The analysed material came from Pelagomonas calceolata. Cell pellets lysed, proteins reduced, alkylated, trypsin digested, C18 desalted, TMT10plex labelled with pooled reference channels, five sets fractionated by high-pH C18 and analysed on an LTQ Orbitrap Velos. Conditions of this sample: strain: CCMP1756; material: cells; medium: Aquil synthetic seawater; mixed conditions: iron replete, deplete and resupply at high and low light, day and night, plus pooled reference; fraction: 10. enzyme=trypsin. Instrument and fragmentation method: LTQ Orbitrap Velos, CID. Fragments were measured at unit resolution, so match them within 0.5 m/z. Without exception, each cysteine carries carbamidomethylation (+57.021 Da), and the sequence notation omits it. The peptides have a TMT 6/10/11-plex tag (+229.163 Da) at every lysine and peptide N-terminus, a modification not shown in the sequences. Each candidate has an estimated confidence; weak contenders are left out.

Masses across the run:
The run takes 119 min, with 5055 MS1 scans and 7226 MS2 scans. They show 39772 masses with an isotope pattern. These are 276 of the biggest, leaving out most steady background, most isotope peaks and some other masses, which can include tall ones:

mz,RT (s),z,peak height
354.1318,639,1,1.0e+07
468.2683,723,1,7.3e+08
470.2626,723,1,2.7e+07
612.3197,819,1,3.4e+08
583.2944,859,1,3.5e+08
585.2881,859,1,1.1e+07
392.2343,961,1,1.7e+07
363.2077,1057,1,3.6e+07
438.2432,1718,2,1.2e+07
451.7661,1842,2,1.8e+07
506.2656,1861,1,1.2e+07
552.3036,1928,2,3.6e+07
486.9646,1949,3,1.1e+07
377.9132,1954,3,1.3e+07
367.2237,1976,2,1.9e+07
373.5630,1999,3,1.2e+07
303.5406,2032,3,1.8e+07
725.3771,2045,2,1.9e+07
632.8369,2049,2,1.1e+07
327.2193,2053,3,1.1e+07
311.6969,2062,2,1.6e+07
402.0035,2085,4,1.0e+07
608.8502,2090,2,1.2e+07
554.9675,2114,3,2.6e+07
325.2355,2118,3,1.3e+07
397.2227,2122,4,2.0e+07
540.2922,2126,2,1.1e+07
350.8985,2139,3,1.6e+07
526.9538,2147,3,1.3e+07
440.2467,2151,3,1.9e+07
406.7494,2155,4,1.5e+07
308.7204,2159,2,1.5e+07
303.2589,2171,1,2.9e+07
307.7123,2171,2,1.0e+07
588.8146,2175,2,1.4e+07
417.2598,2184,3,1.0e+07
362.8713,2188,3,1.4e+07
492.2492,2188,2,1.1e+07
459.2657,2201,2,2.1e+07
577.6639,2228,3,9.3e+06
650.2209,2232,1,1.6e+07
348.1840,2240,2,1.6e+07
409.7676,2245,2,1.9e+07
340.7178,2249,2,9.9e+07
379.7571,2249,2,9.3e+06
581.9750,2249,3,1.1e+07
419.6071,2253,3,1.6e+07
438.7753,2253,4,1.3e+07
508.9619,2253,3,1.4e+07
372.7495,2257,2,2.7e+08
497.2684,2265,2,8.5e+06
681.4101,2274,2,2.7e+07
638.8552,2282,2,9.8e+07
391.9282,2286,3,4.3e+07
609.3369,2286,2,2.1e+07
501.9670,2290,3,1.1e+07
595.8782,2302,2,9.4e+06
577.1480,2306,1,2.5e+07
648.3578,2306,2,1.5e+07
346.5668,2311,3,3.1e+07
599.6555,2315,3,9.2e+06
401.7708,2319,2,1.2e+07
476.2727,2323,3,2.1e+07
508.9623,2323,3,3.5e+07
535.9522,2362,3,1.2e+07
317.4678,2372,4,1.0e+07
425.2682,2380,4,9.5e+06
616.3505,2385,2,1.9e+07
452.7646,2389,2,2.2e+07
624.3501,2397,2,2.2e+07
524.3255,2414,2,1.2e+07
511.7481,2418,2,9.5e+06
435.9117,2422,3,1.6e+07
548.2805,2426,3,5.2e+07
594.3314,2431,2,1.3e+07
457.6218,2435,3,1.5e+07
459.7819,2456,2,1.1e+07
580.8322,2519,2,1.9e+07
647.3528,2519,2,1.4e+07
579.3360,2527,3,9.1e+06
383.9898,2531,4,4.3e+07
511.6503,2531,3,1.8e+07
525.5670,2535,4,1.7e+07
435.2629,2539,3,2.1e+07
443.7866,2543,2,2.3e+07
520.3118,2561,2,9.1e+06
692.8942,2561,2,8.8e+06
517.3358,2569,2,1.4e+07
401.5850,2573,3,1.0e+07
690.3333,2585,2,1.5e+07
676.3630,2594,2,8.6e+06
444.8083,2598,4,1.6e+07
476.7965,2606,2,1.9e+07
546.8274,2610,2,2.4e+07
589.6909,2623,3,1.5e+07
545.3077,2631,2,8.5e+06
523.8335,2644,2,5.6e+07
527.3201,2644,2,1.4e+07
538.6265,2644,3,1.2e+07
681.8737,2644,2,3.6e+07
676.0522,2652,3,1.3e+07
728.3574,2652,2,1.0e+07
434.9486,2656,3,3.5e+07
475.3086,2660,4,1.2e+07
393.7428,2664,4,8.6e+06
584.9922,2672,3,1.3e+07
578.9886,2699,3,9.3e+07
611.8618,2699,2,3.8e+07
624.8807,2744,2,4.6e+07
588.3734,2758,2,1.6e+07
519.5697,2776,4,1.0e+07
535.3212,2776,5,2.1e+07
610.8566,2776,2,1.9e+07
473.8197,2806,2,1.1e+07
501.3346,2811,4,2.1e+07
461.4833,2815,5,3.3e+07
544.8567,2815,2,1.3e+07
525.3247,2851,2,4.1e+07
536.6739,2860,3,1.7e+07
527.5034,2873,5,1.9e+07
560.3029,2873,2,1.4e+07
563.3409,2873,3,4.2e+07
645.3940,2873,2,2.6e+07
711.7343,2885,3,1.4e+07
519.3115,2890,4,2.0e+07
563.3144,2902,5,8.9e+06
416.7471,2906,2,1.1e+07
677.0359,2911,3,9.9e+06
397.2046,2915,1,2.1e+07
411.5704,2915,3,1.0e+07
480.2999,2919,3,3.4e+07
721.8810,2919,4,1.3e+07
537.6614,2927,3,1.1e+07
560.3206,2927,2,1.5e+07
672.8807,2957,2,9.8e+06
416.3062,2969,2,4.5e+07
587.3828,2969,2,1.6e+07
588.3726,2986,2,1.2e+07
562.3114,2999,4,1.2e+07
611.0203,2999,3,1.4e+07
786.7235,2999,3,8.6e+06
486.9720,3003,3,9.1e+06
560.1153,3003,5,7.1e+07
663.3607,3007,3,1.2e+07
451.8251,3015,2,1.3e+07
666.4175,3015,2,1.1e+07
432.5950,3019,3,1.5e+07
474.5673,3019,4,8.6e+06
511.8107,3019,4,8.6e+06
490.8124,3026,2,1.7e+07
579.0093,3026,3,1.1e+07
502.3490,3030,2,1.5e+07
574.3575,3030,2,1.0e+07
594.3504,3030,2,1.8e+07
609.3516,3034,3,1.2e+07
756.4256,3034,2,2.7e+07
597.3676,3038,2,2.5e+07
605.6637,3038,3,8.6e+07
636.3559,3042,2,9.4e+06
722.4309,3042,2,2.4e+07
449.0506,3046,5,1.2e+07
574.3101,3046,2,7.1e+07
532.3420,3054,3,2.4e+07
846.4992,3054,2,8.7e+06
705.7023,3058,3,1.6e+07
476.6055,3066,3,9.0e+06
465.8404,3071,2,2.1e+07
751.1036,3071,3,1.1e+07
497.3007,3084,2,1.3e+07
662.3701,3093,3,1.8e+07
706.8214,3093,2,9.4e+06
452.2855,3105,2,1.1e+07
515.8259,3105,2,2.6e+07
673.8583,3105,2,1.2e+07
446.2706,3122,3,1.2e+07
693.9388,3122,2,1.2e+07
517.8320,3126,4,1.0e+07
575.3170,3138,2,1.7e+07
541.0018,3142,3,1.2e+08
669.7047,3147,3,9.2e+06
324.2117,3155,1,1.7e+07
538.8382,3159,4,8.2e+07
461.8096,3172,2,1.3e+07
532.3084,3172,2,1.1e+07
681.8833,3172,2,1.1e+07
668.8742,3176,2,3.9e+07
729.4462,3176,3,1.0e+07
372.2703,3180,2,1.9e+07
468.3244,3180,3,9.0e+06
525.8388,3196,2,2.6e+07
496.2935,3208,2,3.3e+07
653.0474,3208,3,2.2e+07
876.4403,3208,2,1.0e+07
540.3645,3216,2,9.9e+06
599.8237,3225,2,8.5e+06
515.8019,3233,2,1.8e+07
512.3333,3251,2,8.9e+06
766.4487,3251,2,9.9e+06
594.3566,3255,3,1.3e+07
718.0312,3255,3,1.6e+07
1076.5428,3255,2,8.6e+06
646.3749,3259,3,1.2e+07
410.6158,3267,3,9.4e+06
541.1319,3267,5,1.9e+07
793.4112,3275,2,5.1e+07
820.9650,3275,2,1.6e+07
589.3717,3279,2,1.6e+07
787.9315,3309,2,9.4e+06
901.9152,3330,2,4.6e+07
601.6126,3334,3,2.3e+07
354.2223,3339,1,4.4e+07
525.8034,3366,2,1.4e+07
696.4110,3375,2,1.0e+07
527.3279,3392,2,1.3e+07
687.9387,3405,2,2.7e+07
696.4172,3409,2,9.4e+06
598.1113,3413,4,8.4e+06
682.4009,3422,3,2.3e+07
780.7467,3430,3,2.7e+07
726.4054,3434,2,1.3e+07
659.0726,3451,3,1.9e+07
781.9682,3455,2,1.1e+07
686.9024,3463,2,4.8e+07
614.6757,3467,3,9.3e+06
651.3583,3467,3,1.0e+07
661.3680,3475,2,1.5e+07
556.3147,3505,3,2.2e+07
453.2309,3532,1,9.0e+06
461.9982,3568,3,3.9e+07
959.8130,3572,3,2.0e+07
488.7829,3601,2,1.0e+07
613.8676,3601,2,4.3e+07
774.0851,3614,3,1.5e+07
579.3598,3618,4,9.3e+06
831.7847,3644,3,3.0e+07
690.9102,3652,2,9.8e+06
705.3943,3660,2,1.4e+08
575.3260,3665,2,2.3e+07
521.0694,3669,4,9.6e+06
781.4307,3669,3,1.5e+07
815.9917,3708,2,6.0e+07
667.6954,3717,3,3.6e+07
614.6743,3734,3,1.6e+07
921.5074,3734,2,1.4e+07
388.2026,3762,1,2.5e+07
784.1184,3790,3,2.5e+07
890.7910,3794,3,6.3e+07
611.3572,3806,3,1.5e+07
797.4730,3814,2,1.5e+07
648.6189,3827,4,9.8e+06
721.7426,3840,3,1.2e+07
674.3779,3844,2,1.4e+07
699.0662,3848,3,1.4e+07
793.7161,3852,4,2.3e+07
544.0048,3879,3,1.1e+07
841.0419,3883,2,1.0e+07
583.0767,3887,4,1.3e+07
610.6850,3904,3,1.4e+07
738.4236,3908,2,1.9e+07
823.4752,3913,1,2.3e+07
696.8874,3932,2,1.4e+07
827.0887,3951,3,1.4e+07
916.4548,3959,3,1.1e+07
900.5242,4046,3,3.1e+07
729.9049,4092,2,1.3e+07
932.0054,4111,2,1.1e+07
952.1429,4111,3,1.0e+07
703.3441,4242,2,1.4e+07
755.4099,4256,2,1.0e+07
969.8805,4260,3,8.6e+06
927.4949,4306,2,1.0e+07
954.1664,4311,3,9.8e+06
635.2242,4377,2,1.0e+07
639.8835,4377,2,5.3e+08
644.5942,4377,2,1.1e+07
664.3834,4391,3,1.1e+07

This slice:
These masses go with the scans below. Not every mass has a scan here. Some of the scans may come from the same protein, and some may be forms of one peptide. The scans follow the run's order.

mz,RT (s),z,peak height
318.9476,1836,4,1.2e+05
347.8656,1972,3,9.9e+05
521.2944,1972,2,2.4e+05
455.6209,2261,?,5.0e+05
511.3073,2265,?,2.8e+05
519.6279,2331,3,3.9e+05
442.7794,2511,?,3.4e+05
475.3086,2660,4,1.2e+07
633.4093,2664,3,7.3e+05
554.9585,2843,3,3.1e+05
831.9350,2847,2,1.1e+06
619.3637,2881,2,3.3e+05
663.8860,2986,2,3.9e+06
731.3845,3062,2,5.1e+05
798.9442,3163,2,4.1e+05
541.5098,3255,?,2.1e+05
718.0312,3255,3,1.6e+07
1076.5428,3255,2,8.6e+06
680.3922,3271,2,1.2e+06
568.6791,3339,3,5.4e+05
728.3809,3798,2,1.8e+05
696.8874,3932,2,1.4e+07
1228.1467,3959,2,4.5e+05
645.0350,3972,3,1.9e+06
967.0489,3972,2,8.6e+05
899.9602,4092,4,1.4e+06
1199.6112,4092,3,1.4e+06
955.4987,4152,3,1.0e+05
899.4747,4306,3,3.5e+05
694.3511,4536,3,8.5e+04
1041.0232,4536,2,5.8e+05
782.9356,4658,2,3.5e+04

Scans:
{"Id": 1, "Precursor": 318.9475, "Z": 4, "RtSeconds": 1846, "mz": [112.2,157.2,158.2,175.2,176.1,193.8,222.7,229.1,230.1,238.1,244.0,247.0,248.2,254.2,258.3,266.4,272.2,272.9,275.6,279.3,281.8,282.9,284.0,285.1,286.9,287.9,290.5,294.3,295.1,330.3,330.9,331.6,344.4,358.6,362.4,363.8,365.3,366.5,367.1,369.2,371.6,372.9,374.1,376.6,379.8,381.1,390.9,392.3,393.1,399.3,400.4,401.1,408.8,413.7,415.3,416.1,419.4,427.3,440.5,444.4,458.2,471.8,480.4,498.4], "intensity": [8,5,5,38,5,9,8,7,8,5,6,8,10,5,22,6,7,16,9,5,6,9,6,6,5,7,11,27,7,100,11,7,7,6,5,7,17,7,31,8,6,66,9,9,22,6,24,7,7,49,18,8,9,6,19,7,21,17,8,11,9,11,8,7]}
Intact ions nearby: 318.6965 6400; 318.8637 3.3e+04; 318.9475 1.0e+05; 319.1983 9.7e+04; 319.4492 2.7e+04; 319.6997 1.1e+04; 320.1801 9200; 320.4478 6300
Interpreted peaks: 175.2 y1 | 258.3 y4^2 | 365.3 y6^2 | 408.8 y7^2 | 193.8 b1^2 | 330.3 b4^2 | 379.8 b5^2 | 415.3 b6^2 | 471.8 b7^2 | 367.1 b8^3 | 272.9 b3^2 or y7^3 | 444.4 y3 or y8^2
Best match: RASDVALRR (firm, 99%)

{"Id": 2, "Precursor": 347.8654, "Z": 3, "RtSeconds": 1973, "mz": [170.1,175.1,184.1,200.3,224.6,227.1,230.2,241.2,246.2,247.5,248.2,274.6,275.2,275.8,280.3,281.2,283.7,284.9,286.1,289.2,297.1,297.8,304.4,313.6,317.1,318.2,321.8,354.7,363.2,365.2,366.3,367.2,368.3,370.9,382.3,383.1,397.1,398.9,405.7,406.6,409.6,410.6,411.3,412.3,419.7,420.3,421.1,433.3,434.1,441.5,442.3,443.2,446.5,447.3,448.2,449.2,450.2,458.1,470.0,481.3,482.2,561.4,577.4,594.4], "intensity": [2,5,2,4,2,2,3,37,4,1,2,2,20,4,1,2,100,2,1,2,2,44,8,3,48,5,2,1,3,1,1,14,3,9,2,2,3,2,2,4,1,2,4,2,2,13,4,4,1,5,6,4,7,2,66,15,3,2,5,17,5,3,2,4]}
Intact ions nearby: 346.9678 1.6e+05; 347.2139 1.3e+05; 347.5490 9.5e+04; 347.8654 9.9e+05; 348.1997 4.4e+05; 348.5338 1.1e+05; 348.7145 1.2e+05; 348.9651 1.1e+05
Interpreted peaks: 175.1 y1 | 246.2 y2 | 317.1 y3 | 448.2 y4 | 561.4 y5 | 281.2 y5^2 | 367.2 b1 | 481.3 b2 | 241.2 b2^2 | 594.4 b3 | 297.8 b3^2 | 368.3 b1 M+1 | 449.2 y4 M+1 | 482.2 b2 M+1
Best match: HNIMAAR (firm, 98%)

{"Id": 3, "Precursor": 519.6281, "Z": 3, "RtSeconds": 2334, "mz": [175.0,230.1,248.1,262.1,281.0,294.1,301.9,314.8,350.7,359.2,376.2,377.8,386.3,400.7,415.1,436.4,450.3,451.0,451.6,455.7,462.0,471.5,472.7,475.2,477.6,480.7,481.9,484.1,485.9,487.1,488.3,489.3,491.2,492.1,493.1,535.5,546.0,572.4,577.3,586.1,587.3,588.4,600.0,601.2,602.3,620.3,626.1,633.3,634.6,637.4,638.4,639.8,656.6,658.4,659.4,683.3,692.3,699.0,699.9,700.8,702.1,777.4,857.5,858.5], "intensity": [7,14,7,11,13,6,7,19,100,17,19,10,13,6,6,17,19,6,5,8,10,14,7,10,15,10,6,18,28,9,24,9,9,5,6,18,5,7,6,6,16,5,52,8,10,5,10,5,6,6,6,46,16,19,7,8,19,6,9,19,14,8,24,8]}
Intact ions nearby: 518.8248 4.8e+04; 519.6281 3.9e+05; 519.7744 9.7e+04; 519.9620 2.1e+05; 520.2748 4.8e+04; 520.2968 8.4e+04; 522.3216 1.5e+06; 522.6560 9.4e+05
Interpreted peaks: 175.0 y1 | 359.2 y3 | 488.3 y4 | 587.3 y5 | 658.4 y6 | 857.5 y8 | 386.3 b1 | 350.7 b4^2 | 450.3 b6^2 | 485.9 b7^2 | 535.5 b8^2 | 600.0 b9^2 | 656.6 b10^2 | 489.3 y4 M+1 | 588.4 y5 M+1 | 659.4 y6 M+1 | 858.5 y8 M+1
Best match: RQADAQAVELAR (firm, 99%)

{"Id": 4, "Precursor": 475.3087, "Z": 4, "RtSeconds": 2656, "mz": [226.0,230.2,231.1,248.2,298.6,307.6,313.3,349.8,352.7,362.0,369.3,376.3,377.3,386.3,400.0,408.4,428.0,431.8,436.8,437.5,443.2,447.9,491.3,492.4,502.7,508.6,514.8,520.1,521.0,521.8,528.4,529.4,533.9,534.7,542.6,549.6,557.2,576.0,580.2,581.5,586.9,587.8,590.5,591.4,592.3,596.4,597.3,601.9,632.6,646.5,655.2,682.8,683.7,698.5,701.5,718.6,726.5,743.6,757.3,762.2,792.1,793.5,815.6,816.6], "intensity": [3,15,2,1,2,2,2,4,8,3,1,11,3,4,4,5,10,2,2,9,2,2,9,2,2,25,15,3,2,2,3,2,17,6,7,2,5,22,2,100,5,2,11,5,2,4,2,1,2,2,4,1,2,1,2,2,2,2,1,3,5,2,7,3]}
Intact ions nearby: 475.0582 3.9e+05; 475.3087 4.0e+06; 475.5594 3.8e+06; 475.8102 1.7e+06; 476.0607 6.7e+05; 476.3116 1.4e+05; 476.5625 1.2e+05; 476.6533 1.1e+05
Interpreted peaks: 376.3 y1 | 491.3 y2 | 590.5 y3 | 815.6 y5 | 408.4 y5^2 | 586.9 y6^2 | 386.3 b1 | 542.6 b5^2 | 762.2 b9^2 | 508.6 b9^3 | 701.5 y4-NH3 | 596.4 b3-NH3 | 377.3 y1 M+1 | 492.4 y2 M+1 | 591.4 y3 M+1 | 597.3 b3-NH3 M+1 | 816.6 y5 M+1
Best match: RINIKPQVDK (firm, 99%)

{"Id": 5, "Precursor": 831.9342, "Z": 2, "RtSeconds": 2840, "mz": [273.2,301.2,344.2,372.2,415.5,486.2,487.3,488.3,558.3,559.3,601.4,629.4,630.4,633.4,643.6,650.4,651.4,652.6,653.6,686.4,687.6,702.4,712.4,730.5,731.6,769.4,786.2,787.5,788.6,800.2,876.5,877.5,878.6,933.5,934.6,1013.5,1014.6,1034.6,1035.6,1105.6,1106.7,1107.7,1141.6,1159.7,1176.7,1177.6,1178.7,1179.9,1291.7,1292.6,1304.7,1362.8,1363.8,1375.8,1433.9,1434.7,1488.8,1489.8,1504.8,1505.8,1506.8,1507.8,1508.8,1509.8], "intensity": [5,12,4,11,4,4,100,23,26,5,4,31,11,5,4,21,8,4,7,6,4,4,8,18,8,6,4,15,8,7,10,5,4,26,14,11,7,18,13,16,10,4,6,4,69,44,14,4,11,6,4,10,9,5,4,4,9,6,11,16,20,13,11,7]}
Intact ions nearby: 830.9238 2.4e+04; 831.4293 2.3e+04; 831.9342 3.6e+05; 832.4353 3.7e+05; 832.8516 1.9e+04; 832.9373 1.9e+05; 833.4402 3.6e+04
Interpreted peaks: 650.4 y5 | 876.5 y7 | 933.5 y8 | 1034.6 y9 | 1105.6 y10 | 1176.7 y11 | 1291.7 y12 | 1362.8 y13 | 301.2 b1 | 372.2 b2 | 487.3 b3 | 558.3 b4 | 629.4 b5 | 730.5 b6 | 787.5 b7 | 1013.5 b9 | 1141.6 b10 | 1304.7 b11 | 1375.8 b12 | 1488.8 b13 | 633.4 y5-NH3 | 1159.7 y11-NH3 | 712.4 b6-H2O | 769.4 b7-H2O | 273.2 a1 | 344.2 a2 | 601.4 a5 | 702.4 a6 | 488.3 b3 M+1 | 559.3 b4 M+1 | 630.4 b5 M+1 | 651.4 y5 M+1 | 731.6 b6 M+1 | 788.6 b7 M+1 | 877.5 y7 M+1 | 934.6 y8 M+1 | 1014.6 b9 M+1 | 1035.6 y9 M+1 | 1106.7 y10 M+1 | 1177.6 y11 M+1 | 1292.6 y12 M+1 | 1363.8 y13 M+1 | 1489.8 b13 M+1
Best match: AADAATGPEQYAIR (firm, 99%)

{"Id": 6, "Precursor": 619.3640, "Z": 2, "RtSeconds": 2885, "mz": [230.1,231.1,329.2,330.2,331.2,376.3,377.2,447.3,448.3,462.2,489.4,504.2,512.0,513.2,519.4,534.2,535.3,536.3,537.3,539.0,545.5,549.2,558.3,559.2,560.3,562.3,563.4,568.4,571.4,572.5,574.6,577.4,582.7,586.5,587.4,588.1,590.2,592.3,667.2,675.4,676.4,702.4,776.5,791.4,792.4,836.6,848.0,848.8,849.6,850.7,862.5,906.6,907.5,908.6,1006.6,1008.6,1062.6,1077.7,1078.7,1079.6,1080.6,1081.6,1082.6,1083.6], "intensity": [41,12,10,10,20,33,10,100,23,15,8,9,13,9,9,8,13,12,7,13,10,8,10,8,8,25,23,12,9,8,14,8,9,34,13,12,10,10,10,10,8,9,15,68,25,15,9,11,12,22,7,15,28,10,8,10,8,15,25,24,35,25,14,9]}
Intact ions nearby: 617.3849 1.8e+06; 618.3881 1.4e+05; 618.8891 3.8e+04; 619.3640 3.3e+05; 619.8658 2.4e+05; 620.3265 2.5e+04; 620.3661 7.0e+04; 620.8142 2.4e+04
Interpreted peaks: 376.3 y1 | 447.3 y2 | 562.3 y3 | 675.4 y4 | 776.5 y5 | 907.5 y6 | 331.2 b1 | 462.2 b2 | 791.4 b5 | 862.5 b6 | 535.3 a3 | 377.2 y1 M+1 | 448.3 y2 M+1 | 792.4 b5 M+1 | 908.6 y6 M+1
Best match: TMTIDAK (firm, 99%)

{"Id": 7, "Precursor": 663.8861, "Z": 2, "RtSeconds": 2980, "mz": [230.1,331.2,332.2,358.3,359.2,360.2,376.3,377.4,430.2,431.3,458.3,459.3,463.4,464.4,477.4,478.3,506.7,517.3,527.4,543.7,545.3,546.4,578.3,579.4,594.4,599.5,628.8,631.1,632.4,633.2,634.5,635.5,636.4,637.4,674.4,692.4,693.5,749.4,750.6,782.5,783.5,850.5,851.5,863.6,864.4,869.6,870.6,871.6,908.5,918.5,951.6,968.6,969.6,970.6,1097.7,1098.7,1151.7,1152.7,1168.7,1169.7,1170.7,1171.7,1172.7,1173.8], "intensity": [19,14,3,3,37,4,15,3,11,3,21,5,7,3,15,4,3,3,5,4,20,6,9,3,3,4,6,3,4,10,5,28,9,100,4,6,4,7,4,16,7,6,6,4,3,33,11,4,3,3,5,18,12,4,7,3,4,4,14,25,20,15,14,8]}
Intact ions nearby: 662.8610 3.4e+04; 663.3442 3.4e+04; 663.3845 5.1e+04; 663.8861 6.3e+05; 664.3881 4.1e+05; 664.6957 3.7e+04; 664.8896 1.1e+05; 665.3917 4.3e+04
Interpreted peaks: 376.3 y1 | 477.4 y2 | 578.3 y3 | 635.5 y4 | 782.5 y5 | 869.6 y6 | 968.6 y7 | 359.2 b1 | 458.3 b2 | 545.3 b3 | 692.4 b4 | 749.4 b5 | 850.5 b6 | 358.3 y1-H2O | 527.4 b3-H2O | 674.4 b4-H2O | 331.2 a1 | 430.2 a2 | 517.3 a3 | 360.2 b1 M+1 | 377.4 y1 M+1 | 478.3 y2 M+1 | 546.4 b3 M+1 | 579.4 y3 M+1 | 636.4 y4 M+1 | 750.6 b5 M+1 | 783.5 y5 M+1 | 870.6 y6 M+1 | 969.6 y7 M+1
Best match: EVSFGTTK (firm, 99%)

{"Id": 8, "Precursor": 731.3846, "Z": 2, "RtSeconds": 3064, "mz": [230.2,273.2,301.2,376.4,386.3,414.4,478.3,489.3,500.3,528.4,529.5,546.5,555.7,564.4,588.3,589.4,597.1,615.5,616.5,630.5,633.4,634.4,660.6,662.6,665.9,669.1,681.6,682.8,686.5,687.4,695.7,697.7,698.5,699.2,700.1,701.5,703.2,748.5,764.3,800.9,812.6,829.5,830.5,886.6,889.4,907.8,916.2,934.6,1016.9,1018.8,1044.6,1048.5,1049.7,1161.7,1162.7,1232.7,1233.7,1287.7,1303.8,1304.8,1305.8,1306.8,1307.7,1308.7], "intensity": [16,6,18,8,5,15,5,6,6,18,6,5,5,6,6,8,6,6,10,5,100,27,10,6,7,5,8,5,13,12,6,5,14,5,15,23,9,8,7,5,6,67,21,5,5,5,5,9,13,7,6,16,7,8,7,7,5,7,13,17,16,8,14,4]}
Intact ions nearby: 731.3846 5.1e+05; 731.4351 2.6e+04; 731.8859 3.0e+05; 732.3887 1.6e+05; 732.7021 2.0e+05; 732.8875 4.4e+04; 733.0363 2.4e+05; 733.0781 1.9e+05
Interpreted peaks: 489.3 y5 | 633.4 y7 | 748.5 y8 | 934.6 y9 | 1048.5 y10 | 1161.7 y11 | 301.2 b1 | 414.4 b2 | 528.4 b3 | 829.5 b5 | 886.6 b6 | 1044.6 b8 | 1287.7 b11 | 615.5 y7-H2O | 812.6 b5-NH3 | 273.2 a1 | 686.5 a4 | 529.5 b3 M+1 | 634.4 y7 M+1 | 830.5 b5 M+1 | 1049.7 y10 M+1 | 1162.7 y11 M+1
Best match: AINWDGSATAAR (firm, 99%)

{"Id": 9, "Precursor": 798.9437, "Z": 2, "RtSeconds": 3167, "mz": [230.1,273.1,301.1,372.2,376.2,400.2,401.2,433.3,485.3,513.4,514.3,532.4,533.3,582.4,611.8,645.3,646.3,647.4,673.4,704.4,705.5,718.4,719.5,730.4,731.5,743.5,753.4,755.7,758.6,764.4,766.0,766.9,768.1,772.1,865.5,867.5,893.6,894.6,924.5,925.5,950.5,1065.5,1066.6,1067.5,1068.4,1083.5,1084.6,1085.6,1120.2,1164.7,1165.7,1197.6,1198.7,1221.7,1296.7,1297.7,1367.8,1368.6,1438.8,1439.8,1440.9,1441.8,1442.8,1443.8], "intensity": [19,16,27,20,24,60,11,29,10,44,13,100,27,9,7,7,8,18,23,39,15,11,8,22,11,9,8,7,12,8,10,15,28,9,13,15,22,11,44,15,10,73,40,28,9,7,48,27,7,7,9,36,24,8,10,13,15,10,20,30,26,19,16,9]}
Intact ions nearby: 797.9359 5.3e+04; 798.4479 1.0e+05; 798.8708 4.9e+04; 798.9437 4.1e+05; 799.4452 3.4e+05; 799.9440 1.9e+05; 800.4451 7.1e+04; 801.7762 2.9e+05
Interpreted peaks: 376.2 y1 | 433.3 y2 | 532.4 y3 | 647.4 y4 | 704.4 y5 | 867.5 y6 | 924.5 y7 | 1084.6 y8 | 1197.6 y9 | 1296.7 y10 | 301.1 b1 | 400.2 b2 | 513.4 b3 | 673.4 b4 | 730.4 b5 | 893.6 b6 | 950.5 b7 | 1065.5 b8 | 1164.7 b9 | 1221.7 b10 | 372.2 a2 | 485.3 a3 | 645.3 a4 | 865.5 a6 | 401.2 b2 M+1 | 533.3 y3 M+1 | 705.5 y5 M+1 | 731.5 b5 M+1 | 894.6 b6 M+1 | 925.5 y7 M+1 | 1066.6 b8 M+1 | 1085.6 y8 M+1 | 1198.7 y9 M+1
Best match: AVICGYGDVGK (firm, 99%)

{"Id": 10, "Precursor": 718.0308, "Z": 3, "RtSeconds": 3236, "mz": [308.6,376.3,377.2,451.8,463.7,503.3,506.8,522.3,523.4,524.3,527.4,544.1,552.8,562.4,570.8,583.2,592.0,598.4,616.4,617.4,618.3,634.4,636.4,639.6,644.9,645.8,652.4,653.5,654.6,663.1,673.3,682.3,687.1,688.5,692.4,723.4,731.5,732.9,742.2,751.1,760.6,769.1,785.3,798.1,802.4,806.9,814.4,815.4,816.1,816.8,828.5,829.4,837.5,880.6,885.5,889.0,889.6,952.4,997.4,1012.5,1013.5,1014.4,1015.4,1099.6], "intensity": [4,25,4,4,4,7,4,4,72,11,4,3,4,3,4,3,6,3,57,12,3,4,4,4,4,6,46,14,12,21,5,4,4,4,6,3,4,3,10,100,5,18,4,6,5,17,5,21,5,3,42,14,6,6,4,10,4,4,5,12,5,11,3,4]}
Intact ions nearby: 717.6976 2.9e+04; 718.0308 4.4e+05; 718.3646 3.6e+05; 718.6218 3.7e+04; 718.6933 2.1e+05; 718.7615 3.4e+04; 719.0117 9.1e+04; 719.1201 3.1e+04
Interpreted peaks: 376.3 y1 | 523.4 y2 | 652.4 y3 | 723.4 y4 | 837.5 y5 | 570.8 y8^2 | 663.1 y10^2 | 769.1 y12^2 | 503.3 b3 | 616.4 b4 | 828.5 b6 | 1012.5 b8 | 506.8 b8^2 | 1099.6 b9 | 751.1 b13^2 | 815.4 b14^2 | 889.0 b15^2 | 634.4 y3-H2O | 598.4 b4-H2O | 377.2 y1 M+1 | 524.3 y2 M+1 | 617.4 b4 M+1 | 653.5 y3 M+1 | 829.4 b6 M+1 | 1013.5 b8 M+1
Best match: DGTLPDPSSTDNAEFK (firm, 99%)

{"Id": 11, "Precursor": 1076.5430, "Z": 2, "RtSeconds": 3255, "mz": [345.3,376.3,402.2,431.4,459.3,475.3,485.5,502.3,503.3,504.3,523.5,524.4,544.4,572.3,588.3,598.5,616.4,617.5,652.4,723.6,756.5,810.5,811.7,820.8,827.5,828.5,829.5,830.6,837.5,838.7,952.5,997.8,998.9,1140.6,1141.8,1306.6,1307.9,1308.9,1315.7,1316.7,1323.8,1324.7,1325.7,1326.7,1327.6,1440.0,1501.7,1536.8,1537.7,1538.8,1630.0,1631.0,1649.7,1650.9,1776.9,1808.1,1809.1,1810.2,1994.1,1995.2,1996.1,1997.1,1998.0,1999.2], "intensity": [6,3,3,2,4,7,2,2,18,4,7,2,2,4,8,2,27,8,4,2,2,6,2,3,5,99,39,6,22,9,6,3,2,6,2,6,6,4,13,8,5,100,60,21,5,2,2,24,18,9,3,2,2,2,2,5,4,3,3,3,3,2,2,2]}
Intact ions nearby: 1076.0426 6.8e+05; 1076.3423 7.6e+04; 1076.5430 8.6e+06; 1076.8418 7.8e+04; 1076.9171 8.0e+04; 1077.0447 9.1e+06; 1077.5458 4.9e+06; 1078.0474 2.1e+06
Same neutral mass as scan 10, in a different charge state and at about the same time. Recurring here: scan 10's b3, b4, b6, y1, y2, y3, y4 and y5.
Interpreted peaks: 376.3 y1 | 523.5 y2 | 652.4 y3 | 723.6 y4 | 837.5 y5 | 952.5 y6 | 1140.6 y8 | 1324.7 y10 | 1536.8 y12 | 1649.7 y13 | 1808.1 y15 | 345.3 b1 | 402.2 b2 | 503.3 b3 | 616.4 b4 | 828.5 b6 | 1315.7 b11 | 1776.9 b15 | 1306.6 y10-H2O | 598.5 b4-H2O | 810.5 b6-H2O | 475.3 a3 | 588.3 a4 | 504.3 b3 M+1 | 524.4 y2 M+1 | 617.5 b4 M+1 | 811.7 b6-H2O M+1 | 829.5 b6 M+1 | 838.7 y5 M+1 | 1141.8 y8 M+1 | 1316.7 b11 M+1 | 1325.7 y10 M+1 | 1537.7 y12 M+1 | 1650.9 y13 M+1 | 1809.1 y15 M+1
Best match: DGTLPDPSSTDNAEFK (firm, 99%)

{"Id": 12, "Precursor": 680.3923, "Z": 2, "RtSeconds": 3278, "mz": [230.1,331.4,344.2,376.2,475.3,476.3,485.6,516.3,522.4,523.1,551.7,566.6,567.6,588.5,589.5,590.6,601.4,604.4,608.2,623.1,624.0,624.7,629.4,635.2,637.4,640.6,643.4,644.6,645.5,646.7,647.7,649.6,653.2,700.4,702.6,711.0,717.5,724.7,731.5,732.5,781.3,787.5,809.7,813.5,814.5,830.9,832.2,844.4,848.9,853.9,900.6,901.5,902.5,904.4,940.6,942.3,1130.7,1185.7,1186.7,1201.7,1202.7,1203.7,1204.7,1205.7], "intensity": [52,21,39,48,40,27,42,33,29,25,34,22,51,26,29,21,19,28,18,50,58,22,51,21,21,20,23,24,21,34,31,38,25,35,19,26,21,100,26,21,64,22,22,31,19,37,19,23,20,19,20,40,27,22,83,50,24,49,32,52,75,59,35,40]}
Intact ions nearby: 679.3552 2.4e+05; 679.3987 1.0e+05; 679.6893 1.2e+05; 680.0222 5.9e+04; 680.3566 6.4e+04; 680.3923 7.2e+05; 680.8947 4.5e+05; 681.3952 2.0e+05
Interpreted peaks: 731.5 y7 | 844.4 y8 | 901.5 y9 | 331.4 b1 | 516.3 b3 | 629.4 b4 | 700.4 b5 | 813.5 b6 | 900.6 b7 | 1185.7 b10 | 643.4 y6-NH3 | 601.4 a4 | 814.5 b6 M+1 | 902.5 y9 M+1 | 1186.7 b10 M+1
Best match: TQGIALSLGDR (good, 90%)

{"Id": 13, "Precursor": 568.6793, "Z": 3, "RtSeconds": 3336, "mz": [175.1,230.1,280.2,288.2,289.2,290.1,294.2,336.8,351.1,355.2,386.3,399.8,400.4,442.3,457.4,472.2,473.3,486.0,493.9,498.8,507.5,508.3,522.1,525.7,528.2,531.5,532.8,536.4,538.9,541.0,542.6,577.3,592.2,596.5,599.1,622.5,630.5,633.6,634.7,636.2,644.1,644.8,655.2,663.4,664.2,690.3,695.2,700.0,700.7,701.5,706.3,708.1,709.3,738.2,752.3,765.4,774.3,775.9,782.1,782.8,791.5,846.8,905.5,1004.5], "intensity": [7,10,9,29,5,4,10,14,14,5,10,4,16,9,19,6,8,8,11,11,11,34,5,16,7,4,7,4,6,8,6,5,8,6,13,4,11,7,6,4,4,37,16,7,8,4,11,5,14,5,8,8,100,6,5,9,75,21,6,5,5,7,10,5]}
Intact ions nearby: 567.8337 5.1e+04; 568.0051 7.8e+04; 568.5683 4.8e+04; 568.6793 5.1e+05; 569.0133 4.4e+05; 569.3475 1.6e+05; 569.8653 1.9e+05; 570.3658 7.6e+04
Interpreted peaks: 175.1 y1 | 288.2 y2 | 577.3 y4 | 690.3 y5 | 791.5 y6 | 905.5 y7 | 1004.5 y8 | 294.2 b1^2 | 700.7 b2 | 351.1 b2^2 | 457.4 b4^2 | 508.3 b5^2 | 644.8 b7^2 | 709.3 b8^2 | 765.4 b9^2 | 336.8 y5-H2O^2 | 493.9 y8-H2O^2 | 400.4 b3^2 or y3-NH3 | 701.5 b2 M+1
Best match: KLVNTLCEIR (firm, 99%)

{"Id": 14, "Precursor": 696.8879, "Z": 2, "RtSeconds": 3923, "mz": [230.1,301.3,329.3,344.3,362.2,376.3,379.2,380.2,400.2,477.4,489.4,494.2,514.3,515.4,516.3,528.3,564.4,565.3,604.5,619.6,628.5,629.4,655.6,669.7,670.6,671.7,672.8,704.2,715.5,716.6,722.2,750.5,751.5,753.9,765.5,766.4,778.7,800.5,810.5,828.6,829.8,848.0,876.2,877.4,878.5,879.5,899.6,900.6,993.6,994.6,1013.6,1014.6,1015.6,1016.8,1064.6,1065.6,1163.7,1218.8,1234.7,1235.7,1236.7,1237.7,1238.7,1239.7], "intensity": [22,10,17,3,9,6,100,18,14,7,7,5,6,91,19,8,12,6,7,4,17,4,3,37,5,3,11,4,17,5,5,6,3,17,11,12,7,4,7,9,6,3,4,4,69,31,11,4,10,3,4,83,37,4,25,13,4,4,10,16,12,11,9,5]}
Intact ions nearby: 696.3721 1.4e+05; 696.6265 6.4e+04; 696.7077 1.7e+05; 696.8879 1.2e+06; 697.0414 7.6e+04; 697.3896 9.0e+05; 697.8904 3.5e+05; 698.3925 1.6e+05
Interpreted peaks: 379.2 y3 | 494.2 y4 | 765.5 y7 | 878.5 y8 | 993.6 y9 | 1064.6 y10 | 329.3 b1 | 400.2 b2 | 515.4 b3 | 628.5 b4 | 715.5 b5 | 828.6 b6 | 899.6 b7 | 1014.6 b8 | 1218.8 b10 | 362.2 y3-NH3 | 810.5 b6-H2O | 301.3 a1 | 380.2 y3 M+1 | 516.3 b3 M+1 | 629.4 b4 M+1 | 716.6 b5 M+1 | 879.5 y8 M+1 | 900.6 b7 M+1 | 994.6 y9 M+1 | 1015.6 b8 M+1 | 1065.6 y10 M+1
Best match: VADISLADFGR (firm, 99%)

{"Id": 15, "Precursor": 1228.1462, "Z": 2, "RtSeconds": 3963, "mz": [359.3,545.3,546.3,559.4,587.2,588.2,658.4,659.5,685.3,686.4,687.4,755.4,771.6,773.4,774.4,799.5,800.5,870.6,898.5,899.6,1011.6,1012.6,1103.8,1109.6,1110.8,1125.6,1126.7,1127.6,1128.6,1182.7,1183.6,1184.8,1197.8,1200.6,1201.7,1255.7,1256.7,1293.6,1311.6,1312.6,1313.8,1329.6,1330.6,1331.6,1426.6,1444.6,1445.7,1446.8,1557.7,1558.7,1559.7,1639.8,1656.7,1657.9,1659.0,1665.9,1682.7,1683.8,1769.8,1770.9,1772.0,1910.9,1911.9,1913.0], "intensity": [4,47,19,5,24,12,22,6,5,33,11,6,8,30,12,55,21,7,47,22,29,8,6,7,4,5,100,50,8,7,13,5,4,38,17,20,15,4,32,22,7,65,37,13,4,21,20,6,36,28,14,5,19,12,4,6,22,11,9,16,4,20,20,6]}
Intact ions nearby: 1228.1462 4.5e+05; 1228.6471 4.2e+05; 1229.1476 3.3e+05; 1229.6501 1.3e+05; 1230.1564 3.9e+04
Interpreted peaks: 545.3 y5 | 773.4 y7 | 1200.6 y11 | 1329.6 y12 | 1444.6 y13 | 1557.7 y14 | 1656.7 y15 | 1769.8 y16 | 359.3 b1 | 587.2 b4 | 686.4 b5 | 799.5 b6 | 898.5 b7 | 1011.6 b8 | 1126.7 b9 | 1255.7 b10 | 1682.7 b14 | 1910.9 b16 | 755.4 y7-H2O | 1182.7 y11-H2O | 1183.6 y11-NH3 | 1426.6 y13-H2O | 1639.8 y15-NH3 | 1109.6 b9-NH3 | 1665.9 b14-NH3 | 559.4 a4 | 658.4 a5 | 546.3 y5 M+1 | 588.2 b4 M+1 | 687.4 b5 M+1 | 774.4 y7 M+1 | 800.5 b6 M+1 | 899.6 b7 M+1 | 1012.6 b8 M+1 | 1110.8 b9-NH3 M+1 | 1127.6 b9 M+1 | 1184.8 y11-NH3 M+1 | 1201.7 y11 M+1 | 1256.7 b10 M+1 | 1330.6 y12 M+1 | 1445.7 y13 M+1 | 1558.7 y14 M+1 | 1657.9 y15 M+1 | 1683.8 b14 M+1 | 1911.9 b16 M+1
Best match: EGGNVLVLDEPTNDLDVGTLR (firm, 99%)

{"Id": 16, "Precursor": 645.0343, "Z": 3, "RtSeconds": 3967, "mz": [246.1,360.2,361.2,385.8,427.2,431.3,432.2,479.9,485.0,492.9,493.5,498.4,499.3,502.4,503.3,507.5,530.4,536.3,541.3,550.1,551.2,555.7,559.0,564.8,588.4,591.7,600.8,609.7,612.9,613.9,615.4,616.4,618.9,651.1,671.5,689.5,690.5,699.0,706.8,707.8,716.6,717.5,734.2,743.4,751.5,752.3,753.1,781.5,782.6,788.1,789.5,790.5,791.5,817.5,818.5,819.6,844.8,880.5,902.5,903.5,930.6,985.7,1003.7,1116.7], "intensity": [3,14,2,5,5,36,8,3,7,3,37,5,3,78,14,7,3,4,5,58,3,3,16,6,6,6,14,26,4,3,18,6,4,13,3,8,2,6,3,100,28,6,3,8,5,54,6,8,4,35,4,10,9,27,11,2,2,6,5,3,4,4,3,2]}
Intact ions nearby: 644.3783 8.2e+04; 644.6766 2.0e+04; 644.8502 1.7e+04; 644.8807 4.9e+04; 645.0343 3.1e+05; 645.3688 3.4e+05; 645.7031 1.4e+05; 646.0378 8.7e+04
Interpreted peaks: 246.1 y2 | 360.2 y3 | 431.3 y4 | 502.4 y5 | 615.4 y6 | 817.5 y8 | 930.6 y9 | 588.4 b4 | 689.5 b5 | 902.5 b7 | 1003.7 b8 | 1116.7 b9 | 559.0 b9^2 | 609.7 b10^2 | 752.3 b13^2 | 671.5 b5-H2O | 493.5 b8-H2O^2 | 550.1 b9-H2O^2 | 651.1 b11-H2O^2 | 707.8 b12-H2O^2 | 716.6 b12^2 or y7 | 361.2 y3 M+1 | 432.2 y4 M+1 | 503.3 y5 M+1 | 616.4 y6 M+1 | 690.5 b5 M+1 | 818.5 y8 M+1 | 903.5 b7 M+1
Best match: ASSITVNTLTTLAANAR (firm, 99%)

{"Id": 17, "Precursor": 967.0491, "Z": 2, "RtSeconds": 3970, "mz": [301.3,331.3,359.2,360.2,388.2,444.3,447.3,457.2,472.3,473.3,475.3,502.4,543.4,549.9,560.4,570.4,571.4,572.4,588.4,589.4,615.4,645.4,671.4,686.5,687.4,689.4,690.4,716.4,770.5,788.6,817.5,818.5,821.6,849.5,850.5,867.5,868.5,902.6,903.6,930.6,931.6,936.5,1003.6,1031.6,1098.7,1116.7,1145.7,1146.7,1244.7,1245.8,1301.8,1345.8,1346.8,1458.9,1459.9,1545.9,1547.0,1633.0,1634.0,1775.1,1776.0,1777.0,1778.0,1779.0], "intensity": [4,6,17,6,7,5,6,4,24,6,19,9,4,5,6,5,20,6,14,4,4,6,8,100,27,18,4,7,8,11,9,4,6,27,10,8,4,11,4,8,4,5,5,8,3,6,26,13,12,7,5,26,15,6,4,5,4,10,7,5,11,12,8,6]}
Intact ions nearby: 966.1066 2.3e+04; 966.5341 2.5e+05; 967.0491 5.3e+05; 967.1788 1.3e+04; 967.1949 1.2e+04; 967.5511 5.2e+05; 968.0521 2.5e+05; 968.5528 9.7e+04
Same neutral mass as scan 16, in a different charge state and at about the same time. Shared peaks include that scan's b5, b7, b8, b9, y5, y6, y8 and y9.
Interpreted peaks: 502.4 y5 | 615.4 y6 | 716.4 y7 | 817.5 y8 | 930.6 y9 | 1031.6 y10 | 1145.7 y11 | 1244.7 y12 | 1345.8 y13 | 1458.9 y14 | 1633.0 y16 | 301.3 b1 | 388.2 b2 | 475.3 b3 | 588.4 b4 | 689.4 b5 | 788.6 b6 | 902.6 b7 | 1003.6 b8 | 1116.7 b9 | 457.2 b3-H2O | 570.4 b4-H2O | 571.4 b4-NH3 | 671.4 b5-H2O | 770.5 b6-H2O | 1098.7 b9-H2O | 1301.8 b11-NH3 | 447.3 a3 | 560.4 a4 | 572.4 b4-NH3 M+1 | 589.4 b4 M+1 | 690.4 b5 M+1 | 818.5 y8 M+1 | 903.6 b7 M+1 | 931.6 y9 M+1 | 1146.7 y11 M+1 | 1245.8 y12 M+1 | 1346.8 y13 M+1 | 1459.9 y14 M+1 | 1634.0 y16 M+1
Best match: ASSITVNTLTTLAANAR (firm, 99%)

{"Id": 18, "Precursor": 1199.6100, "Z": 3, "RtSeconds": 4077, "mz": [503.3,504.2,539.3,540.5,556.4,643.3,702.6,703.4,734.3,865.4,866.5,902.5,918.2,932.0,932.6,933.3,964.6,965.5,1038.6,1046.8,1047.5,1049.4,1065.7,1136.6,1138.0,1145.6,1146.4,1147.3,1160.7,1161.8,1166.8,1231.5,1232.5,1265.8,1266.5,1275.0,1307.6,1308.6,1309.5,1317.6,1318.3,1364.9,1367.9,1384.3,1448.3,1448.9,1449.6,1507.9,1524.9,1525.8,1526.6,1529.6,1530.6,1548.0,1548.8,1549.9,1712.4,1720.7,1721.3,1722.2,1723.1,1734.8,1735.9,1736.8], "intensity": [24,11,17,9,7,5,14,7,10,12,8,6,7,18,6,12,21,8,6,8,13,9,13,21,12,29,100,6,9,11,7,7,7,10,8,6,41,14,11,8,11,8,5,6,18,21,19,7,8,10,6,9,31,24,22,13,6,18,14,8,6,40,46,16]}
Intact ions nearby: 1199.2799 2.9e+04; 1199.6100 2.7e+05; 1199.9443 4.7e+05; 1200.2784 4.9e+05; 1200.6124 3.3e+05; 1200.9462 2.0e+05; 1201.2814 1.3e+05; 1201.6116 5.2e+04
Interpreted peaks: 539.3 y5 | 902.5 y8 | 1049.4 y9 | 1136.6 y10 | 1364.9 y12 | 1524.9 y13 | 1734.8 y15 | 1046.8 y16^2 | 1145.6 y18^2 | 1317.6 y21^2 | 1548.0 y25^2 | 503.3 b3 | 734.3 b5 | 865.4 b6 | 964.6 b7 | 1065.7 b8 | 1307.6 b10 | 932.0 b13^2 | 1166.8 b17^2 | 1231.5 b18^2 | 1275.0 b19^2 | 1448.3 b22^2 | 1529.6 b23^2 | 1712.4 b27^2 | 556.4 b4-H2O | 1047.5 b8-H2O | 1160.7 b9-H2O | 1265.8 y11 or b19-H2O^2 | 1266.5 y20^2 or b19-NH3^2 | 965.5 b7 M+1 | 1308.6 b10 M+1 | 1525.8 y13 M+1 | 1735.9 y15 M+1
Best match: TGDACMVTLEPTKPLCVESFAEYPPLGR (firm, 99%)

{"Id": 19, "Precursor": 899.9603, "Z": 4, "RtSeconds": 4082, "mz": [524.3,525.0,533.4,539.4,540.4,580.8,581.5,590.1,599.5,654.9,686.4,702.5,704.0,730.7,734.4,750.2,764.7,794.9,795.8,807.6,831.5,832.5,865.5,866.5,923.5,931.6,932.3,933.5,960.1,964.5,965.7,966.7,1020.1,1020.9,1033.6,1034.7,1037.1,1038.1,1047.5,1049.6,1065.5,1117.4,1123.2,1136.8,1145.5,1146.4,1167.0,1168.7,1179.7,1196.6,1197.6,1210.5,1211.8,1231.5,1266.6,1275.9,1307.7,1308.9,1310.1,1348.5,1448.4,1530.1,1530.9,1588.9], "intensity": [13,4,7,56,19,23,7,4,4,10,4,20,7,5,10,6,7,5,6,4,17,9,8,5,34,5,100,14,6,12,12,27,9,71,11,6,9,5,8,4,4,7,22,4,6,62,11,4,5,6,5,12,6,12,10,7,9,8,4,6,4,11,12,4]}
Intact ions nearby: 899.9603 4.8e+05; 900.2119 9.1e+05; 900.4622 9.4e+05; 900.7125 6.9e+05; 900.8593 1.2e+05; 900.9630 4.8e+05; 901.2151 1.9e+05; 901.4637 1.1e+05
The same neutral mass as scan 18, at another charge and at about the same time. The peaks in common include that scan's b10, b13^2, b17^2, b18^2, b22^2, b23^2, y5 and y9.
Interpreted peaks: 539.4 y5 | 702.5 y6 | 831.5 y7 | 1049.6 y9 | 1210.5 y19^2 | 734.4 b5 | 865.5 b6 | 964.5 b7 | 1065.5 b8 | 1307.7 b10 | 932.3 b13^2 | 1037.1 b15^2 | 1167.0 b17^2 | 1231.5 b18^2 | 1448.4 b22^2 | 1530.1 b23^2 | 1047.5 b8-H2O | 540.4 y5 M+1 | 832.5 y7 M+1 | 866.5 b6 M+1 | 1308.9 b10 M+1
Best match: TGDACMVTLEPTKPLCVESFAEYPPLGR (firm, 99%)

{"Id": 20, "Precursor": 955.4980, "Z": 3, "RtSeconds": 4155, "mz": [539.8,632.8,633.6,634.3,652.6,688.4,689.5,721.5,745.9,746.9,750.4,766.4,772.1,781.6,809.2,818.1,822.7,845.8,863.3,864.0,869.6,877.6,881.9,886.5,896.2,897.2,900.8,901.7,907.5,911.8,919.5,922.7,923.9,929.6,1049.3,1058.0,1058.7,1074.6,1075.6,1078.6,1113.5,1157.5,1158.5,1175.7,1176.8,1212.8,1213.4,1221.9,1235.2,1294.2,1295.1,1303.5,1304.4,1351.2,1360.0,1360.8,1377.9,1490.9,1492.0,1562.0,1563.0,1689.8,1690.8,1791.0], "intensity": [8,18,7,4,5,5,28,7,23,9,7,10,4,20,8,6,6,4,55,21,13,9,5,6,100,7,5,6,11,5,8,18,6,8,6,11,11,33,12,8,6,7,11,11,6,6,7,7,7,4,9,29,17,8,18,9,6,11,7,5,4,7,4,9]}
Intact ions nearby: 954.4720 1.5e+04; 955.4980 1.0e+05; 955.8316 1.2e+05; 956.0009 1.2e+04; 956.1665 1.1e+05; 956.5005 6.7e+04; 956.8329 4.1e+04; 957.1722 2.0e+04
Interpreted peaks: 750.4 y6 | 1074.6 y9 | 1175.7 y10 | 1078.6 b7 | 632.8 b8^2 | 1377.9 b9 | 689.5 b9^2 | 1490.9 b10 | 745.9 b10^2 | 1562.0 b11 | 781.6 b11^2 | 1689.8 b12 | 1791.0 b13 | 896.2 b13^2 | 1058.0 b16^2 | 1221.9 b19^2 | 1360.0 b21^2 | 1049.3 b16-H2O^2 | 1212.8 b19-H2O^2 | 1294.2 b20-H2O^2 | 1303.5 b20^2 or y11 | 1075.6 y9 M+1 | 1176.8 y10 M+1 | 1492.0 b10 M+1 | 1563.0 b11 M+1 | 1690.8 b12 M+1
Best match: YTAEQQQWLLAQTPQVQAQYLQ (good, 90%)

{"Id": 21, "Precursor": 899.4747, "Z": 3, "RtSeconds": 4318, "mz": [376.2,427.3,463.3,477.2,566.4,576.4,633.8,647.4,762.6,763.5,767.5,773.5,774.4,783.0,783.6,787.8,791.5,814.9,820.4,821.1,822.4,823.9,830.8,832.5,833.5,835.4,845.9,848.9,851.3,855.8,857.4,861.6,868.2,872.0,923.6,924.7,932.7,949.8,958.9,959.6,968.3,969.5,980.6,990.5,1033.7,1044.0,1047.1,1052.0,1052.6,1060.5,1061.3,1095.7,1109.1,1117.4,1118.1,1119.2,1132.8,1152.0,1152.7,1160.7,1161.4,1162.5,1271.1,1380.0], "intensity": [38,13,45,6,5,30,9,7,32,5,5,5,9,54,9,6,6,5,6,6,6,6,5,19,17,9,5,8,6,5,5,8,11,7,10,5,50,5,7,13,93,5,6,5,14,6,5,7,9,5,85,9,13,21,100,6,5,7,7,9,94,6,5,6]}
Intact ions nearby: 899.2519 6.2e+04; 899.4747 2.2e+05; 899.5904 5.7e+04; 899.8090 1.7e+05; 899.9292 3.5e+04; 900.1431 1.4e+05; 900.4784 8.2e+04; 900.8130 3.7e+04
Interpreted peaks: 376.2 y1 | 463.3 y2 | 576.4 y3 | 762.6 y4 | 1033.7 y7 | 1132.8 y8 | 980.6 b8 | 1095.7 b9 | 633.8 b11^2 | 783.0 b14^2 | 832.5 b15^2 | 932.7 b17^2 | 968.3 b18^2 | 1061.3 b19^2 | 1117.4 b20^2 | 1161.4 b21^2 | 861.6 b7-H2O | 923.6 b17-H2O^2 | 1052.0 b19-H2O^2 | 763.5 y4 M+1
Best match: STSSSSLTDNGLNAVEAAWLSK (firm, 99%)

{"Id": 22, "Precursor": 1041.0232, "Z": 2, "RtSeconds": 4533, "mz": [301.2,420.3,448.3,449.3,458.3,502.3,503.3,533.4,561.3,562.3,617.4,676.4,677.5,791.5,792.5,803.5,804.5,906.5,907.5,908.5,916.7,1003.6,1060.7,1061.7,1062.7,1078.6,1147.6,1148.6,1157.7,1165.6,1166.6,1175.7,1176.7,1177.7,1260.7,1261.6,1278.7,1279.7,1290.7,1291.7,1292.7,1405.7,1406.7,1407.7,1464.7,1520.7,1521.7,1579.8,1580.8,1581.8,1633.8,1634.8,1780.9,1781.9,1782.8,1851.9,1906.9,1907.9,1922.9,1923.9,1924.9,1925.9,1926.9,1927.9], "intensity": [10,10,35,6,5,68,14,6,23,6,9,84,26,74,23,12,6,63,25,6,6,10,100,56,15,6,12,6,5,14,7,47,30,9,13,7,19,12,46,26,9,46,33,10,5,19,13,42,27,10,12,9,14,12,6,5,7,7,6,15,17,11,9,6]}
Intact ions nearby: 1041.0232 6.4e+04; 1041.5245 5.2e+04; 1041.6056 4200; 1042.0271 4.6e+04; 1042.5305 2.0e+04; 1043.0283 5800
Interpreted peaks: 502.3 y4 | 617.4 y5 | 803.5 y6 | 916.7 y7 | 1003.6 y8 | 1060.7 y9 | 1175.7 y10 | 1290.7 y11 | 1405.7 y12 | 1520.7 y13 | 1633.8 y14 | 1780.9 y15 | 301.2 b1 | 448.3 b2 | 561.3 b3 | 676.4 b4 | 791.5 b5 | 906.5 b6 | 1078.6 b8 | 1165.6 b9 | 1278.7 b10 | 1464.7 b11 | 1579.8 b12 | 1906.9 b15 | 1157.7 y10-H2O | 1147.6 b9-H2O | 1260.7 b10-H2O | 420.3 a2 | 533.4 a3 | 449.3 b2 M+1 | 503.3 y4 M+1 | 562.3 b3 M+1 | 677.5 b4 M+1 | 792.5 b5 M+1 | 804.5 y6 M+1 | 907.5 b6 M+1 | 1061.7 y9 M+1 | 1148.6 b9-H2O M+1 | 1166.6 b9 M+1 | 1176.7 y10 M+1 | 1279.7 b10 M+1 | 1291.7 y11 M+1 | 1406.7 y12 M+1 | 1521.7 y13 M+1 | 1580.8 b12 M+1 | 1634.8 y14 M+1 | 1781.9 y15 M+1 | 1907.9 b15 M+1
Best match: AFLDDDDGSIWDTLLR (firm, 99%)

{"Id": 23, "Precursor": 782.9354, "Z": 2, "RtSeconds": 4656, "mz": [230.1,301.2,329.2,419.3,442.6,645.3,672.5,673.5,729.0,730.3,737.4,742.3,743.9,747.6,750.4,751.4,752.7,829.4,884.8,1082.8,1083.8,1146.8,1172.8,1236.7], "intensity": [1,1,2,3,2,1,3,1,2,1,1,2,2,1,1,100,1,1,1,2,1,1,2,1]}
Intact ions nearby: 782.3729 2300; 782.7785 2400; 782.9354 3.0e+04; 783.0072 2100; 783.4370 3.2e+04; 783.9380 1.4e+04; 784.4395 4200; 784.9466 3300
Interpreted peaks: 419.3 y3 | 329.2 b1 | 672.5 b4 | 673.5 b4 M+1
Best match: VLTEVLM(+15.99)DMLR (good, 90%)

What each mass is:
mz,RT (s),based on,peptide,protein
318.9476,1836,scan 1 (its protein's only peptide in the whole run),RASDVALRR,WW domain-containing protein (A0A8J2X074) (rests on one peptide)
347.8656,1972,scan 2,HNIMAAR,T-complex protein 1 subunit epsilon (A0A7S4E7P5)
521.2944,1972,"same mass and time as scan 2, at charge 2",HNIMAAR,T-complex protein 1 subunit epsilon (A0A7S4E7P5)
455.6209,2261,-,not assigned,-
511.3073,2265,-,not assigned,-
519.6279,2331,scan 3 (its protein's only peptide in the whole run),RQADAQAVELAR,Uncharacterized protein (A0A8J2WZW3) (rests on one peptide)
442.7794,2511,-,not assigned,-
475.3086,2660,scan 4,RINIKPQVDK,Adenosylhomocysteinase (A0A7S3ZVV0)
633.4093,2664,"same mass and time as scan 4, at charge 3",RINIKPQVDK,Adenosylhomocysteinase (A0A7S3ZVV0)
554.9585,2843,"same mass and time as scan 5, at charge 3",AADAATGPEQYAIR,T-complex protein 1 subunit epsilon (A0A7S4E7P5)
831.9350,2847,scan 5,AADAATGPEQYAIR,T-complex protein 1 subunit epsilon (A0A7S4E7P5)
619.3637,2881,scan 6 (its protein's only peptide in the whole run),TMTIDAK,Methyltransferase type 11 domain-containing protein (A0A8J2SDV6) (rests on one peptide)
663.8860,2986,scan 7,EVSFGTTK,T-complex protein 1 subunit epsilon (A0A7S4E7P5)
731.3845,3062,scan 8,AINWDGSATAAR,EGF-like domain-containing protein (A0A8J2SA68)
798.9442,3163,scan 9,AVICGYGDVGK,Adenosylhomocysteinase (A0A7S3ZVV0)
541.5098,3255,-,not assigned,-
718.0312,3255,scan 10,DGTLPDPSSTDNAEFK,Adenosylhomocysteinase (A0A7S3ZVV0)
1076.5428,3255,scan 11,DGTLPDPSSTDNAEFK,Adenosylhomocysteinase (A0A7S3ZVV0)
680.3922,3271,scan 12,TQGIALSLGDR,Coatomer subunit beta (A0A7S4E6E8)
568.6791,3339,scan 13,KLVNTLCEIR,Coatomer subunit beta (A0A7S4E6E8)
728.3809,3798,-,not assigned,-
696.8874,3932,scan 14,VADISLADFGR,Adenosylhomocysteinase (A0A7S3ZVV0)
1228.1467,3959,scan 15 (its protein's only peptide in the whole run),EGGNVLVLDEPTNDLDVGTLR,ABC transporter domain-containing protein (A0A8J2SVD6) (rests on one peptide)
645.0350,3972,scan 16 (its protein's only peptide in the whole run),ASSITVNTLTTLAANAR,"ATP synthase subunit O, mitochondrial (A0A8J2S827) (rests on one peptide)"
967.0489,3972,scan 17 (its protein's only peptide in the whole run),ASSITVNTLTTLAANAR,"ATP synthase subunit O, mitochondrial (A0A8J2S827) (rests on one peptide)"
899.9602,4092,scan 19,TGDACMVTLEPTKPLCVESFAEYPPLGR,Elongation factor 1-alpha (A0A8J2S8Y0)
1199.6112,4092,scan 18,TGDACMVTLEPTKPLCVESFAEYPPLGR,Elongation factor 1-alpha (A0A8J2S8Y0)
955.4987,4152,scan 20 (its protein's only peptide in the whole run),YTAEQQQWLLAQTPQVQAQYLQ,EF-hand domain-containing protein (A0A8J2WUA8) (rests on one peptide)
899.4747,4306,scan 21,STSSSSLTDNGLNAVEAAWLSK,EGF-like domain-containing protein (A0A8J2SA68)
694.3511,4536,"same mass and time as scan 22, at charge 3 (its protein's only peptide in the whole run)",AFLDDDDGSIWDTLLR,Uncharacterized protein (A0A7S3ZYD0) (rests on one peptide)
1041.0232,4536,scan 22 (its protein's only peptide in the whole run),AFLDDDDGSIWDTLLR,Uncharacterized protein (A0A7S3ZYD0) (rests on one peptide)
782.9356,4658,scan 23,VLTEVLM(+15.99)DMLR,Coatomer subunit beta (A0A7S4E6E8)

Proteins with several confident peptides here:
- Scans 2, 5 and 7: 3 peptides of T-complex protein 1 subunit epsilon (PCAL00307_LOCUS11434, A0A7S4E7P5). These scans cover residues 32-38, 360-367 and 435-448 of its 539 residues.
- Scans 4, 9, 10, 11 and 14: 4 peptides of Adenosylhomocysteinase (PCAL00307_LOCUS10889, A0A7S3ZVV0). These scans cover residues 8-18, 157-172, 262-272 and 363-372 of its 485 residues.
- Scans 8 and 21: 2 peptides of EGF-like domain-containing protein (PECAL_1P08530, A0A8J2SA68). These scans cover residues 634-667 of its 730 residues.
- Scans 12, 13 and 23: 3 peptides of Coatomer subunit beta (PCAL00307_LOCUS8483, A0A7S4E6E8). These scans cover residues 315-325, 435-444 and 939-949 of its 957 residues.